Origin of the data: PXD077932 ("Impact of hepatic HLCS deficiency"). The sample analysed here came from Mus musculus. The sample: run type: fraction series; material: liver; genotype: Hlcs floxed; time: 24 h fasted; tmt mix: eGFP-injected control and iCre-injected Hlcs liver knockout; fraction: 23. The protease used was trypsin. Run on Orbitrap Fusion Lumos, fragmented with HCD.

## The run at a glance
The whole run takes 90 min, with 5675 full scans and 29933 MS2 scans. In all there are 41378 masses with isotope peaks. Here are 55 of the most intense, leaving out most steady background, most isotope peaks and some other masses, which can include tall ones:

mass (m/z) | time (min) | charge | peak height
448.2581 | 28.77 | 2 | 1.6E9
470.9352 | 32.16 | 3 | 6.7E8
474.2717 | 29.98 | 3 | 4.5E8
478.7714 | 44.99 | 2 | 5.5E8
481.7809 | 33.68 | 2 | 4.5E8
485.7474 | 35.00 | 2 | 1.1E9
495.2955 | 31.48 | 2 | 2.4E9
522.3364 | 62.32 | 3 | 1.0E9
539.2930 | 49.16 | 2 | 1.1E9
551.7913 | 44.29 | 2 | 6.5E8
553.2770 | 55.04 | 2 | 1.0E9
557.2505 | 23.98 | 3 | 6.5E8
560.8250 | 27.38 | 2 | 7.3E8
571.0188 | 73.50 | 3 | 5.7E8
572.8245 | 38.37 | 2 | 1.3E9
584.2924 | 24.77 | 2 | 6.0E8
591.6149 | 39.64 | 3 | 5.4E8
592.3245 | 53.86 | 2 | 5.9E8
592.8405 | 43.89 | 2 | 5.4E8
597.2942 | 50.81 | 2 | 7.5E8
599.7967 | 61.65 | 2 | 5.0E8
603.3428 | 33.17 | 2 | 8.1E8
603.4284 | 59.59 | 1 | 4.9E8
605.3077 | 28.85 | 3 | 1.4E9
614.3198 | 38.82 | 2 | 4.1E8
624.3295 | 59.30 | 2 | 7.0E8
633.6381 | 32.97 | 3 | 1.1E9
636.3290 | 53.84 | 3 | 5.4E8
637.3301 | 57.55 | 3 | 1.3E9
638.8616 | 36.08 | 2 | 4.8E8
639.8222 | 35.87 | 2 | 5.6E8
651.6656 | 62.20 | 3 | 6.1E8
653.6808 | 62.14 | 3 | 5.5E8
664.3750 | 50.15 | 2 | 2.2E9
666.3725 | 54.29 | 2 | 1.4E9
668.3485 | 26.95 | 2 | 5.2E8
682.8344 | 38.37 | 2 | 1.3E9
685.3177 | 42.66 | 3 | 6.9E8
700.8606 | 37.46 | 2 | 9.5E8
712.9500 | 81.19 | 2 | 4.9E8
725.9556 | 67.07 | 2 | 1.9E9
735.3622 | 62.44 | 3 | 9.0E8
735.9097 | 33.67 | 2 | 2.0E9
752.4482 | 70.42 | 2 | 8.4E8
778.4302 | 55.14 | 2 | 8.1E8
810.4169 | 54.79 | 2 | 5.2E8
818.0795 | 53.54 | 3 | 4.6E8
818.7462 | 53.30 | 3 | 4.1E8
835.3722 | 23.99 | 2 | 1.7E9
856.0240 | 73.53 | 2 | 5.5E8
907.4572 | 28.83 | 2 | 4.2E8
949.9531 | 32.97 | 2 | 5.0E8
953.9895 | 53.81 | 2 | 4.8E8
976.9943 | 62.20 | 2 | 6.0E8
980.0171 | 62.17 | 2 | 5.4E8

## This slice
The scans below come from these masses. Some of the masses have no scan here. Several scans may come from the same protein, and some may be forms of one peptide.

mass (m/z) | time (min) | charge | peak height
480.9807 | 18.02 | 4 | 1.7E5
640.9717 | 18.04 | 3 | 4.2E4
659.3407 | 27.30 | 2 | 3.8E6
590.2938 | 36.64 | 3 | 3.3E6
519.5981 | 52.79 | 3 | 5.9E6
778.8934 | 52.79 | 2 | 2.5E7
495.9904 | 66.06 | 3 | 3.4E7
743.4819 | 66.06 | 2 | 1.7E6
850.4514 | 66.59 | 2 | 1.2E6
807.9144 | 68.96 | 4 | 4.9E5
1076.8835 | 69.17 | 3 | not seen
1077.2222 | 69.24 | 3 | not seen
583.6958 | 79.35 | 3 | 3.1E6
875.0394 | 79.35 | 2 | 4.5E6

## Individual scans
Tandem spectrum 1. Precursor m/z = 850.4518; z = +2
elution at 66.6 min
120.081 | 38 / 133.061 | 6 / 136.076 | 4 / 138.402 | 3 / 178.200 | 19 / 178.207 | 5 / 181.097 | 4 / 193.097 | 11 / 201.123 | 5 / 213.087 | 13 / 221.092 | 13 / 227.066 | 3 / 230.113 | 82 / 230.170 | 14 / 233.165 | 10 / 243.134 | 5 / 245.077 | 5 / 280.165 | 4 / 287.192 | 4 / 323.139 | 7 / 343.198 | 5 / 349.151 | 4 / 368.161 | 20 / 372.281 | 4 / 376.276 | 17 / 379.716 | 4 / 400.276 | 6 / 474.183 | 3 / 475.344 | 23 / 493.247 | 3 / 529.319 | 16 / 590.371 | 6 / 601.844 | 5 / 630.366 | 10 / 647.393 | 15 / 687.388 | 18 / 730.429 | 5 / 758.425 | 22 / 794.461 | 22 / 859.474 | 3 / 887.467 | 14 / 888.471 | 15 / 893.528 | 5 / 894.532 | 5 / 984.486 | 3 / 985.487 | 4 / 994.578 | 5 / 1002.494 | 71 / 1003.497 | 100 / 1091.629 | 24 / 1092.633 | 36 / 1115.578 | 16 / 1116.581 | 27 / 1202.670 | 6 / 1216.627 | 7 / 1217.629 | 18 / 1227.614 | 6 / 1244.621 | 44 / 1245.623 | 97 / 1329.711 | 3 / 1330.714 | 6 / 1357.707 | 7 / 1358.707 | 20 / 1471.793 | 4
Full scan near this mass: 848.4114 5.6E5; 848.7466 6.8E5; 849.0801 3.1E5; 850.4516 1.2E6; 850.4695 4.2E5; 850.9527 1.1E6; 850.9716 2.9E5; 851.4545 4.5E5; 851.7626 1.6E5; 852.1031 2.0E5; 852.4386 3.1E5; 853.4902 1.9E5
Top candidate: [TMT6plex]-GIETGAEDLEILPN - high, 99%
Protein: Serum paraoxonase/arylesterase 1 (Pon1, P52430)
Identified fragments: y1 = 133.061; y2-17 = 213.087; y2 = 230.113; cleaved tag = 230.170; b1 = 287.192; y3 = 343.198; a2 = 372.281; b2 = 400.276; b3 = 529.319; b4 = 630.366; b5 = 687.388; a6 = 730.429; b6 = 758.425; a7 = 859.474; b7 = 887.467; b7 13C = 888.471; b8-18 = 984.486; b8 = 1002.494; b9 = 1115.578; a10 = 1216.627; b10 = 1244.621; a11 = 1329.711; b11 = 1357.707

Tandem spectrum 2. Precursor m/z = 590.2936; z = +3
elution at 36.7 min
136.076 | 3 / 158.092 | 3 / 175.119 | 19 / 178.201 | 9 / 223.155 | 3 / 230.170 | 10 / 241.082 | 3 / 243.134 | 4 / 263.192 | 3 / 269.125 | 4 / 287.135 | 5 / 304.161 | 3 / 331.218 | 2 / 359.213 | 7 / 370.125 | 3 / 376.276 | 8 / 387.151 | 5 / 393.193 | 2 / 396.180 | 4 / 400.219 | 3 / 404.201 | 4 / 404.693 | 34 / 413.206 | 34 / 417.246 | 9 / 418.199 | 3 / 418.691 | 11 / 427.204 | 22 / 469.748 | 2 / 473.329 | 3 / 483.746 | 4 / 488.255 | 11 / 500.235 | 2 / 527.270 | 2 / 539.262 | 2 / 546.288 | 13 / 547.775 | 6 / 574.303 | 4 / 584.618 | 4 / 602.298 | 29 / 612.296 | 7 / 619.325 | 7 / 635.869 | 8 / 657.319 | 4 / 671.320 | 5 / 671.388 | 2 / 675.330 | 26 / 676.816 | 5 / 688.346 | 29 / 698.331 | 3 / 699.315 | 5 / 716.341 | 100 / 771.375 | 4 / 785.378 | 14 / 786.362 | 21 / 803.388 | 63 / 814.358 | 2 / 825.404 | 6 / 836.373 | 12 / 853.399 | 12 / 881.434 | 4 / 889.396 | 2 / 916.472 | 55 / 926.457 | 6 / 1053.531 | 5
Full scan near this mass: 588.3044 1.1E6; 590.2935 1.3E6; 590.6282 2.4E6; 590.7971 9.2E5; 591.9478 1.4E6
Top candidate: [TMT6plex]-EENNHLQEELER - high, 99%
Protein: Thyroid hormone receptor interactor 11 (Trip11, B2RY51)
Identified fragments: y1-17 = 158.092; y1 = 175.119; cleaved tag = 230.170; EL internal = 243.134; y2-17 = 287.135; y2 = 304.161; a1 = 331.218; b1 = 359.213; QEE internal = 387.151; y6-18(2+) = 393.193; y3-17 = 400.219; y3 = 417.246; b5-18(2+) = 418.199; b5-17(2+) = 418.691; b5(2+) = 427.204; b6(2+) = 483.746; b2 = 488.255; LQEE internal = 500.235; y8(2+) = 527.270; b7-17(2+) = 539.262; y4 = 546.288; b7(2+) = 547.775; a3 = 574.303; precursor-17(3+) = 584.618; b3 = 602.298; b8(2+) = 612.296; y5-18 = 657.319; y5 = 675.330; b9(2+) = 676.816; a4 = 688.346; b4-18 = 698.331; b4-17 = 699.315; b4 = 716.341; y6-18 = 785.378; y6-17 = 786.362; y6 = 803.388; a5 = 825.404; b5-17 = 836.373; b5 = 853.399; y7 = 916.472; y8 = 1053.531

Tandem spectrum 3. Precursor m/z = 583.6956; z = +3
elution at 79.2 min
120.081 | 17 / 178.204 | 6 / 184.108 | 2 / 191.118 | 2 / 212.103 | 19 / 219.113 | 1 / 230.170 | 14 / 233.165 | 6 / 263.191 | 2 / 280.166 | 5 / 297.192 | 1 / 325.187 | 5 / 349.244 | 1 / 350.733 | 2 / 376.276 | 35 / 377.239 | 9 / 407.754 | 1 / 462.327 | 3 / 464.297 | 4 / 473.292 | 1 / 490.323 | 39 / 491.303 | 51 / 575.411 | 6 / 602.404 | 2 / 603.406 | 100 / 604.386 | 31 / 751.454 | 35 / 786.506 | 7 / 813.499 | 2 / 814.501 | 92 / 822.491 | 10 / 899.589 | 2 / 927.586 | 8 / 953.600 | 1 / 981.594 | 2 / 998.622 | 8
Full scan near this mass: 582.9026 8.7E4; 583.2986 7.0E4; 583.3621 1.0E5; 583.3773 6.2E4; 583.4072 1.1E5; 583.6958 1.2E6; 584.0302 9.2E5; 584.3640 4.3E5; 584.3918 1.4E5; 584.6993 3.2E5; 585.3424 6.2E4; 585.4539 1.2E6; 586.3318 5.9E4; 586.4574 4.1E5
Top candidate: [TMT6plex]-FLIPNLAFIDK[TMT6plex] - high, 99%
Protein: Protein NipSnap homolog 3B (Nipsnap3b, Q9CQE1)
Identified fragments: immonium F = 120.081; PN-28 internal = 184.108; AF-28 internal = 191.118; PN internal = 212.103; AF internal = 219.113; cleaved tag = 230.170; IPN internal = 325.187; a1 = 349.244; y1 = 376.276; b1 = 377.239; a2 = 462.327; y2-18 = 473.292; b2 = 490.323; y2 = 491.303; a3 = 575.411; b3 = 603.406; y3 = 604.386; y4 = 751.454; a5 = 786.506; b5 = 814.501; y5 = 822.491; a6 = 899.589; b6 = 927.586; b7-17 = 981.594; b7 = 998.622

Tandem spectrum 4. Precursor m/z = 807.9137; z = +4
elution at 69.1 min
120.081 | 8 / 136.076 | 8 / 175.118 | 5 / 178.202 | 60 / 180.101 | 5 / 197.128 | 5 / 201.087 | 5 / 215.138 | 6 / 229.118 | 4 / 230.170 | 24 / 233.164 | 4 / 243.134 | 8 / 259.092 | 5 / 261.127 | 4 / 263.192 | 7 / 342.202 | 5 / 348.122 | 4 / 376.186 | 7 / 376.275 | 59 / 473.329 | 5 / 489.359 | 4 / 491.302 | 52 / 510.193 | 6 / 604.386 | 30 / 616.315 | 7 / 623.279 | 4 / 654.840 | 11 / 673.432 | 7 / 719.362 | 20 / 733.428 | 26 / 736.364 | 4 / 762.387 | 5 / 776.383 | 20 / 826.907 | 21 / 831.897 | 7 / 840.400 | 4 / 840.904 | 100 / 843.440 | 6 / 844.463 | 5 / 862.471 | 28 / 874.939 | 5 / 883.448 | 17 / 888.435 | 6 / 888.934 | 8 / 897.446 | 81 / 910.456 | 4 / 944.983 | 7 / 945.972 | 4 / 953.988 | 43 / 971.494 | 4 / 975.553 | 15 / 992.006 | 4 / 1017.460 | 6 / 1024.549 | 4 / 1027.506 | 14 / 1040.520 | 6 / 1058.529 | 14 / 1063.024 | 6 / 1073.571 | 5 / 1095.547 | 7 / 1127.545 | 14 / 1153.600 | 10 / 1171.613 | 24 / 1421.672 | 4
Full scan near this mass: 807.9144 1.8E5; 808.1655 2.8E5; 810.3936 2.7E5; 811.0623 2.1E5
Top candidate: [TMT6plex]-EQELNQSIHENEILM[Oxidation]AELEELDK[TMT6plex] - high, 99%
Protein: Thyroid hormone receptor interactor 11 (Trip11, B2RY51)
Identified fragments: AE internal = 201.087; EL-28 internal = 215.138; LD internal = 229.118; cleaved tag = 230.170; EL internal = 243.134; EE internal = 259.092; LM[Oxidation] internal = 261.127; M[Oxidation]AE internal = 348.122; y1 = 376.275; y2 = 491.302; HENE internal = 510.193; y3 = 604.386; b3 = 616.315; b9(2+) = 654.840; b10(2+) = 719.362; y4 = 733.428; b11(2+) = 776.383; b12-18(2+) = 831.897; b12(2+) = 840.904; b5 = 843.440; y5-18 = 844.463; y5 = 862.471; b13-18(2+) = 888.435; b13-17(2+) = 888.934; b13(2+) = 897.446; b14-18(2+) = 944.983; b14(2+) = 953.988; b6 = 971.494; y6 = 975.553; b15(2+) = 1027.506; b7-18 = 1040.520; b7 = 1058.529; b16(2+) = 1063.024; b17(2+) = 1127.545; b8-18 = 1153.600; b8 = 1171.613

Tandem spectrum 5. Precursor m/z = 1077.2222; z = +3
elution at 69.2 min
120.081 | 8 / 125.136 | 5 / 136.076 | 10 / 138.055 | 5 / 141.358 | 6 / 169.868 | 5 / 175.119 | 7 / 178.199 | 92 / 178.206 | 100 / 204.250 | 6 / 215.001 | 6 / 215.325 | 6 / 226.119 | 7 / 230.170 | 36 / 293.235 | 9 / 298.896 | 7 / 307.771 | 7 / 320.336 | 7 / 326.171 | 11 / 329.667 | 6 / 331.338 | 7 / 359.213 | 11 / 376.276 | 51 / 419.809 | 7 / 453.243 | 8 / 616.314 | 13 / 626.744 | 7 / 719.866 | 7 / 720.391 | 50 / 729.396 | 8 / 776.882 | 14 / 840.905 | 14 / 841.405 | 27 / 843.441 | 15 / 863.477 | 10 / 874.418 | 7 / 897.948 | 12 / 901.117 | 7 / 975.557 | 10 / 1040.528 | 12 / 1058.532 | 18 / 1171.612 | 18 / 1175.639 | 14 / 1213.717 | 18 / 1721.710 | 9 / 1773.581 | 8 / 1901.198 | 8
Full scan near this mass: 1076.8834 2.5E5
Top candidate: [TMT6plex]-EQELNQSIHENEILM[Oxidation]AELEELDK[TMT6plex] with an M+1 precursor - low, 60%; alternatively [TMT6plex]-EQELNQSIHEN[Deamidated]EILM[Oxidation]AELEELDK[TMT6plex] - very low, 30%
The extra dalton could be deamidation or an isotope peak.
Protein: Thyroid hormone receptor interactor 11 (Trip11, B2RY51)
Identified fragments under the best match: cleaved tag = 230.170; b1 = 359.213; y1 = 376.276; b3 = 616.314; b4 = 729.396; b12(2+) = 840.905; b12(2+) 13C = 841.405; b5 = 843.441; y6 = 975.557; b7-18 = 1040.528; b7 = 1058.532; b8 = 1171.612; y8 = 1175.639

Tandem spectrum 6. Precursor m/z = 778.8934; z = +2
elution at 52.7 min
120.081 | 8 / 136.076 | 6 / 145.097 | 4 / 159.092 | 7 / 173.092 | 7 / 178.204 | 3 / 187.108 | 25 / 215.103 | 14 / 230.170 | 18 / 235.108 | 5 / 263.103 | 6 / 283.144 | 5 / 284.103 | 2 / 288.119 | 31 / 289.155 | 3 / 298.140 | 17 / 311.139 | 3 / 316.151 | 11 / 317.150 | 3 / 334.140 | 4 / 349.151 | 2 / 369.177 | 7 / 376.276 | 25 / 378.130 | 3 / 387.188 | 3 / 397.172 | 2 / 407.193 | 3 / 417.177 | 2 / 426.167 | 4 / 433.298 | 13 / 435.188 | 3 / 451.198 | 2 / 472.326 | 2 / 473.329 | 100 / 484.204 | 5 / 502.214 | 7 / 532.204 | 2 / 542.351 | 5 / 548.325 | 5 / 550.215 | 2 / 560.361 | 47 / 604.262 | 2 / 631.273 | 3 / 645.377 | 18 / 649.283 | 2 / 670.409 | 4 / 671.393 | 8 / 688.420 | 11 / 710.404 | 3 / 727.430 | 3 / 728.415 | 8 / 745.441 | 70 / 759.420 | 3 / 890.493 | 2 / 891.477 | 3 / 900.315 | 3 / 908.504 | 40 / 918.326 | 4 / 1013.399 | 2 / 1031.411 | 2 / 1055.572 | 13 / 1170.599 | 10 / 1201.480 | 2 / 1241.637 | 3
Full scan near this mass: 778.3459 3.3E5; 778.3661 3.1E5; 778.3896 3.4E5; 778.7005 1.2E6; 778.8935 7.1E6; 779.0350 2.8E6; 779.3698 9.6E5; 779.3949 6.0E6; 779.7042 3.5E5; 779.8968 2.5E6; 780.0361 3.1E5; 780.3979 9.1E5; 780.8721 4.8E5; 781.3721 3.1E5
Top candidate: DVTADFYGQSPK[TMT6plex] - high, 99%
Protein: Dipeptidyl peptidase 2 (Dpp7, Q9ET22)
Identified fragments: immonium F = 120.081; immonium Y = 136.076; TA-28 internal = 145.097; TA internal = 173.092; a2 = 187.108; b2 = 215.103; cleaved tag = 230.170; DF-28 internal = 235.108; DF internal = 263.103; FY-28 internal = 283.144; TAD internal = 288.119; b3-18 = 298.140; FY internal = 311.139; b3 = 316.151; ADF internal = 334.140; YGQ internal = 349.151; b4-18 = 369.177; y1 = 376.276; b4 = 387.188; DFY internal = 426.167; TADF internal = 435.188; y2 = 473.329; b5-18 = 484.204; b5 = 502.214; y3-18 = 542.351; y3 = 560.361; b6-18 = 631.273; b6 = 649.283; y4-18 = 670.409; y4-17 = 671.393; y4 = 688.420; y5-18 = 727.430; y5-17 = 728.415; y5 = 745.441; y6-18 = 890.493; y6-17 = 891.477; y6 = 908.504; y7 = 1055.572; y8 = 1170.599; y9 = 1241.637

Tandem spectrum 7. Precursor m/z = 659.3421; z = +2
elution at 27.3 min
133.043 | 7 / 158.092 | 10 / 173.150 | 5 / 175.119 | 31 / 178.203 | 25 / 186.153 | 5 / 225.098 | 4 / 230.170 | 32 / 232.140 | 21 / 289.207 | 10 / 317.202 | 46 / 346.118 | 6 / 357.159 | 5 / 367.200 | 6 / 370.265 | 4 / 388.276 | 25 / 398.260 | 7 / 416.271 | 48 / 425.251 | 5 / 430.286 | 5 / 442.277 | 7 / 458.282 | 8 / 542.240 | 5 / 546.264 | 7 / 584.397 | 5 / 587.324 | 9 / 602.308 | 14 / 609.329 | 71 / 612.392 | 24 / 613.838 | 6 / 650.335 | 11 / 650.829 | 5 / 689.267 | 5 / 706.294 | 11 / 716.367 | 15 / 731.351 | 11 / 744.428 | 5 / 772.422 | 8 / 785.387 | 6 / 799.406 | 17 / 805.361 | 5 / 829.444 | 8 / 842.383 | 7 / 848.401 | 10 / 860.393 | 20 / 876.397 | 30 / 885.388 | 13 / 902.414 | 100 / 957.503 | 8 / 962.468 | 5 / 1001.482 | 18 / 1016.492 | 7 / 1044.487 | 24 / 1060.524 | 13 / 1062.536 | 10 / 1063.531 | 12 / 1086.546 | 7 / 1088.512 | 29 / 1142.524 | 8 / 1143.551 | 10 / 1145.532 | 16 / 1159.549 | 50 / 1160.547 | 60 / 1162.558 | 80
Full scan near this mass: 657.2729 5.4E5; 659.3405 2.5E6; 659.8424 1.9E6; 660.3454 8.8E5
Top candidate: [TMT6plex]-SVPVC[Carbamidomethyl]GQEGR - high, 99%
Protein: Prothrombin (F2, P19221)
Identified fragments: immonium C(cam) = 133.043; y1-17 = 158.092; y1 = 175.119; cleaved tag = 230.170; y2 = 232.140; a1 = 289.207; b1 = 317.202; C[Carbamidomethyl]GQ internal = 346.118; PVC[Carbamidomethyl] internal = 357.159; a2 = 388.276; b2-18 = 398.260; b2 = 416.271; PVC[Carbamidomethyl]GQ internal = 542.240; y5 = 546.264; a4 = 584.397; b4 = 612.392; precursor-18(2+) = 650.335; precursor-17(2+) = 650.829; y6-17 = 689.267; y6 = 706.294; a5 = 744.428; b5 = 772.422; y7 = 805.361; b6 = 829.444; y8-17 = 885.388; y8 = 902.414; b7 = 957.503; y9 = 1001.482; b8 = 1086.546

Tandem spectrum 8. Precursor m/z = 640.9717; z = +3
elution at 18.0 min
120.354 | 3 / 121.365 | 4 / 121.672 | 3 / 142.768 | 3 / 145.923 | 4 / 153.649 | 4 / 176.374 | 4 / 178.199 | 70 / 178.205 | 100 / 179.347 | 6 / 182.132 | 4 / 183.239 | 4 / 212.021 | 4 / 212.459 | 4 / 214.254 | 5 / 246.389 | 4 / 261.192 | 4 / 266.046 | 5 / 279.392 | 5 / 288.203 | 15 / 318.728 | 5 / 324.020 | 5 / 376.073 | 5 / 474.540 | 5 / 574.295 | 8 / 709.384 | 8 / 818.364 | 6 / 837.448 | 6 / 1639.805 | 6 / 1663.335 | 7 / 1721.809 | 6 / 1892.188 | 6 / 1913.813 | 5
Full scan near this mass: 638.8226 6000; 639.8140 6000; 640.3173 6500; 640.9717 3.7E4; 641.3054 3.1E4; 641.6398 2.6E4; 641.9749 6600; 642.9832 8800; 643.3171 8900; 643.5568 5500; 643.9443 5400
Top candidate: [TMT6plex]-HEVNQHEEDGNDLR - fairly high, 90%
Protein: Protein CUSTOS (Custos, Q3UY34)
Identified fragments: y2 = 288.203; y5 = 574.295; b4 = 709.384; y7 = 818.364; b5 = 837.448

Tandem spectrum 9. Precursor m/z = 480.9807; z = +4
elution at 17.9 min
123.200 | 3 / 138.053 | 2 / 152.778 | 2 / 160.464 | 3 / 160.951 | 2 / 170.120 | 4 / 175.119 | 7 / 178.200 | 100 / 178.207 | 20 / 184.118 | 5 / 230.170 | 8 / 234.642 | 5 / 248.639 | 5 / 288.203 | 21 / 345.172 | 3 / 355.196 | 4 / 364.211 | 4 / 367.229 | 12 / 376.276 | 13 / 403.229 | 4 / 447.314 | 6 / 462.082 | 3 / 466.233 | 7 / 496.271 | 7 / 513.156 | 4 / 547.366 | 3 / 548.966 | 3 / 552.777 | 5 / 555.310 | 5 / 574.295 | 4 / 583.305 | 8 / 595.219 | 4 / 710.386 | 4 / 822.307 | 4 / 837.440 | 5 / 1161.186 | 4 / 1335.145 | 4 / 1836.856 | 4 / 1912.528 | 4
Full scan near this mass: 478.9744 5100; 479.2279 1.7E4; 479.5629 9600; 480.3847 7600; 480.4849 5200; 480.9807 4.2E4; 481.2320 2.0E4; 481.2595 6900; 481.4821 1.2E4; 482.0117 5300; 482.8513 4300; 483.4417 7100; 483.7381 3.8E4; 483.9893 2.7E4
The same neutral mass as scan 8, at another charge and at about the same time. Recurring here: that scan's b5, y2 and y5.
Top candidate: [TMT6plex]-HEVNQHEEDGNDLR - high, 99%
Protein: Protein CUSTOS (Custos, Q3UY34)
Identified fragments: y1 = 175.119; b1(2+) = 184.118; cleaved tag = 230.170; b2(2+) = 248.639; y2 = 288.203; b4(2+) = 355.196; b1 = 367.229; y3 = 403.229; b2 = 496.271; y5 = 574.295; b5 = 837.440

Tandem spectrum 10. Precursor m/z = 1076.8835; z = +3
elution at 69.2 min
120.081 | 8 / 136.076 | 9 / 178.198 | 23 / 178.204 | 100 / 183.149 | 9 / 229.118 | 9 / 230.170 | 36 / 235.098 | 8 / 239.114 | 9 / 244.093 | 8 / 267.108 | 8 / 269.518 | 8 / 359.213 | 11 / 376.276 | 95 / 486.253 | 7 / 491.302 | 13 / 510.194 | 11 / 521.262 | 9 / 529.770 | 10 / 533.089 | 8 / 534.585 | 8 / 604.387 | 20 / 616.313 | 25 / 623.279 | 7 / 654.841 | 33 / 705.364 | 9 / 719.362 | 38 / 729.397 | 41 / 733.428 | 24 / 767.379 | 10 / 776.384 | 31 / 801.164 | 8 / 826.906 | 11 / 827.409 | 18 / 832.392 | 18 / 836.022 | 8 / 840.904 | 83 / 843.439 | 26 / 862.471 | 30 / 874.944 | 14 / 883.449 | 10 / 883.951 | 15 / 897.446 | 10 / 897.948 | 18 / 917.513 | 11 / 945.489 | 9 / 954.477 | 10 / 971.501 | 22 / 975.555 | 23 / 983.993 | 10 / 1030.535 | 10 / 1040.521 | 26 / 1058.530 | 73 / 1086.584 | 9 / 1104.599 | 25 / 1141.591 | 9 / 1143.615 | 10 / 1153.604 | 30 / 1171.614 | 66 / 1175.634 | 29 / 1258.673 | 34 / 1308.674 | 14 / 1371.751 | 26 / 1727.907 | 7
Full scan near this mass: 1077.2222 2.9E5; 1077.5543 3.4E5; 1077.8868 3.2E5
Same neutral mass as scan 4, at another charge and at about the same time. The peaks in common include that scan's b12(2+), b13(2+), y1, y2, y3, y4, y5 and y6.
Top candidate: [TMT6plex]-EQELNQSIHENEILM[Oxidation]AELEELDK[TMT6plex] - high, 99%
Protein: Thyroid hormone receptor interactor 11 (Trip11, B2RY51)
Identified fragments: LD internal = 229.118; cleaved tag = 230.170; HE-28 internal = 239.114; EN internal = 244.093; HE internal = 267.108; b1 = 359.213; y1 = 376.276; y2 = 491.302; HENE internal = 510.194; y3 = 604.387; b3 = 616.313; b9(2+) = 654.841; b10(2+) = 719.362; b4 = 729.397; y4 = 733.428; b11-18(2+) = 767.379; b11(2+) = 776.384; b12-17(2+) = 832.392; b12(2+) = 840.904; b5 = 843.439; y5 = 862.471; b13(2+) = 897.446; b13(2+) 13C = 897.948; b6-17 = 954.477; b6 = 971.501; y6 = 975.555; a7 = 1030.535; b7-18 = 1040.521; b7 = 1058.530; y7-18 = 1086.584; y7 = 1104.599; a8 = 1143.615; b8-18 = 1153.604; b8 = 1171.614; y8 = 1175.634; y9-64 = 1258.673; b9 = 1308.674; y10-64 = 1371.751

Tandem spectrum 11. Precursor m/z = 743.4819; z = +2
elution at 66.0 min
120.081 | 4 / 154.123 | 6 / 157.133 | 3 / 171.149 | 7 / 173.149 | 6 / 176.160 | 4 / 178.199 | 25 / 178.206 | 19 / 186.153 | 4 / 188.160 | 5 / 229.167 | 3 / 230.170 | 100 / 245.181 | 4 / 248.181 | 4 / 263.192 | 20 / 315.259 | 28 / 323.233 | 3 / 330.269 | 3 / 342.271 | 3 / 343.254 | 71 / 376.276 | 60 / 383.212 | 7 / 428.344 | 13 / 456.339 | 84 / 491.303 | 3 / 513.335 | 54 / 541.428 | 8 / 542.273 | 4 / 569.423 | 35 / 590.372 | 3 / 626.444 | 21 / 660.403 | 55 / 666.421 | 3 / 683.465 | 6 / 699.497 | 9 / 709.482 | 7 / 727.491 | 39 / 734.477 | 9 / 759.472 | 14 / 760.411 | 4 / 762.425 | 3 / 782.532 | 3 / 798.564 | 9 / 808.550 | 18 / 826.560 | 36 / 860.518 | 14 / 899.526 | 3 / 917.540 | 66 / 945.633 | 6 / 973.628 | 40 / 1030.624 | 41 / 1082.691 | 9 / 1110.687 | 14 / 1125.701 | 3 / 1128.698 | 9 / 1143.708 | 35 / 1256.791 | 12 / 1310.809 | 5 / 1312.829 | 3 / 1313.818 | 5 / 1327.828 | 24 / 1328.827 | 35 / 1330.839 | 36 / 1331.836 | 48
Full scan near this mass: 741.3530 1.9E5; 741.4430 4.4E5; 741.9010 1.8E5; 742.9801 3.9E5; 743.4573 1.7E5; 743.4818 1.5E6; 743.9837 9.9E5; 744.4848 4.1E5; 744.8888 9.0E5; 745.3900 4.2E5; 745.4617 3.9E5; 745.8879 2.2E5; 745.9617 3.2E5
Top candidate: [TMT6plex]-LLIGTVFHK[TMT6plex] - high, 99%
Protein: Serum paraoxonase/arylesterase 1 (Pon1, P52430)
Identified fragments: immonium F = 120.081; cleaved tag = 230.170; a1 = 315.259; b1 = 343.254; y1 = 376.276; a2 = 428.344; b2 = 456.339; y2 = 513.335; a3 = 541.428; b3 = 569.423; b4 = 626.444; y3 = 660.403; a5 = 699.497; b5-18 = 709.482; b5 = 727.491; precursor-18(2+) = 734.477; y4 = 759.472; a6 = 798.564; b6-18 = 808.550; b6 = 826.560; y5 = 860.518; y6-18 = 899.526; y6 = 917.540; a7 = 945.633; b7 = 973.628; y7 = 1030.624; a8 = 1082.691; b8 = 1110.687; y8-18 = 1125.701; y8 = 1143.708

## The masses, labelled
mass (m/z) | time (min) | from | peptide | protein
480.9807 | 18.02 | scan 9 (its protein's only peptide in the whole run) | [TMT6plex]-HEVNQHEEDGNDLR | Custos (rests on one peptide)
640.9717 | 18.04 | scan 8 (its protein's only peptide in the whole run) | [TMT6plex]-HEVNQHEEDGNDLR | Custos (rests on one peptide)
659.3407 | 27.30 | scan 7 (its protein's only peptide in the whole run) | [TMT6plex]-SVPVC[Carbamidomethyl]GQEGR | F2 (rests on one peptide)
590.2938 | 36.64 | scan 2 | [TMT6plex]-EENNHLQEELER | Trip11
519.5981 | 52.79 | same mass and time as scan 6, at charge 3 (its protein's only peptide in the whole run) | DVTADFYGQSPK[TMT6plex] | Dpp7 (rests on one peptide)
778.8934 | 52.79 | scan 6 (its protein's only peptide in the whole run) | DVTADFYGQSPK[TMT6plex] | Dpp7 (rests on one peptide)
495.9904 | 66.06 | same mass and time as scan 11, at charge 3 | [TMT6plex]-LLIGTVFHK[TMT6plex] | Pon1
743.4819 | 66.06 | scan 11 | [TMT6plex]-LLIGTVFHK[TMT6plex] | Pon1
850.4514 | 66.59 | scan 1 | [TMT6plex]-GIETGAEDLEILPN | Pon1
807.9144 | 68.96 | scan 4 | [TMT6plex]-EQELNQSIHENEILM[Oxidation]AELEELDK[TMT6plex] | Trip11
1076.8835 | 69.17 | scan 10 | [TMT6plex]-EQELNQSIHENEILM[Oxidation]AELEELDK[TMT6plex] | Trip11
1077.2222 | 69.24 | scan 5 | [TMT6plex]-EQELNQSIHENEILM[Oxidation]AELEELDK[TMT6plex] with an M+1 precursor (uncertain) | Trip11
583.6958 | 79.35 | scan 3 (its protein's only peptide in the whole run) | [TMT6plex]-FLIPNLAFIDK[TMT6plex] | Nipsnap3b (rests on one peptide)
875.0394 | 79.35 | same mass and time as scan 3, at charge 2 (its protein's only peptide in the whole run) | [TMT6plex]-FLIPNLAFIDK[TMT6plex] | Nipsnap3b (rests on one peptide)

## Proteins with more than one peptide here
- Scans 1 and 11: 2 peptides of Serum paraoxonase/arylesterase 1 (Pon1, P52430). These scans cover residues 47-60 and 341-349 of its 355 residues.
- Scans 2, 4, 5 and 10: 2 peptides of Thyroid hormone receptor interactor 11 (Trip11, B2RY51). These scans cover residues 480-502 and 857-868 of its 1976 residues.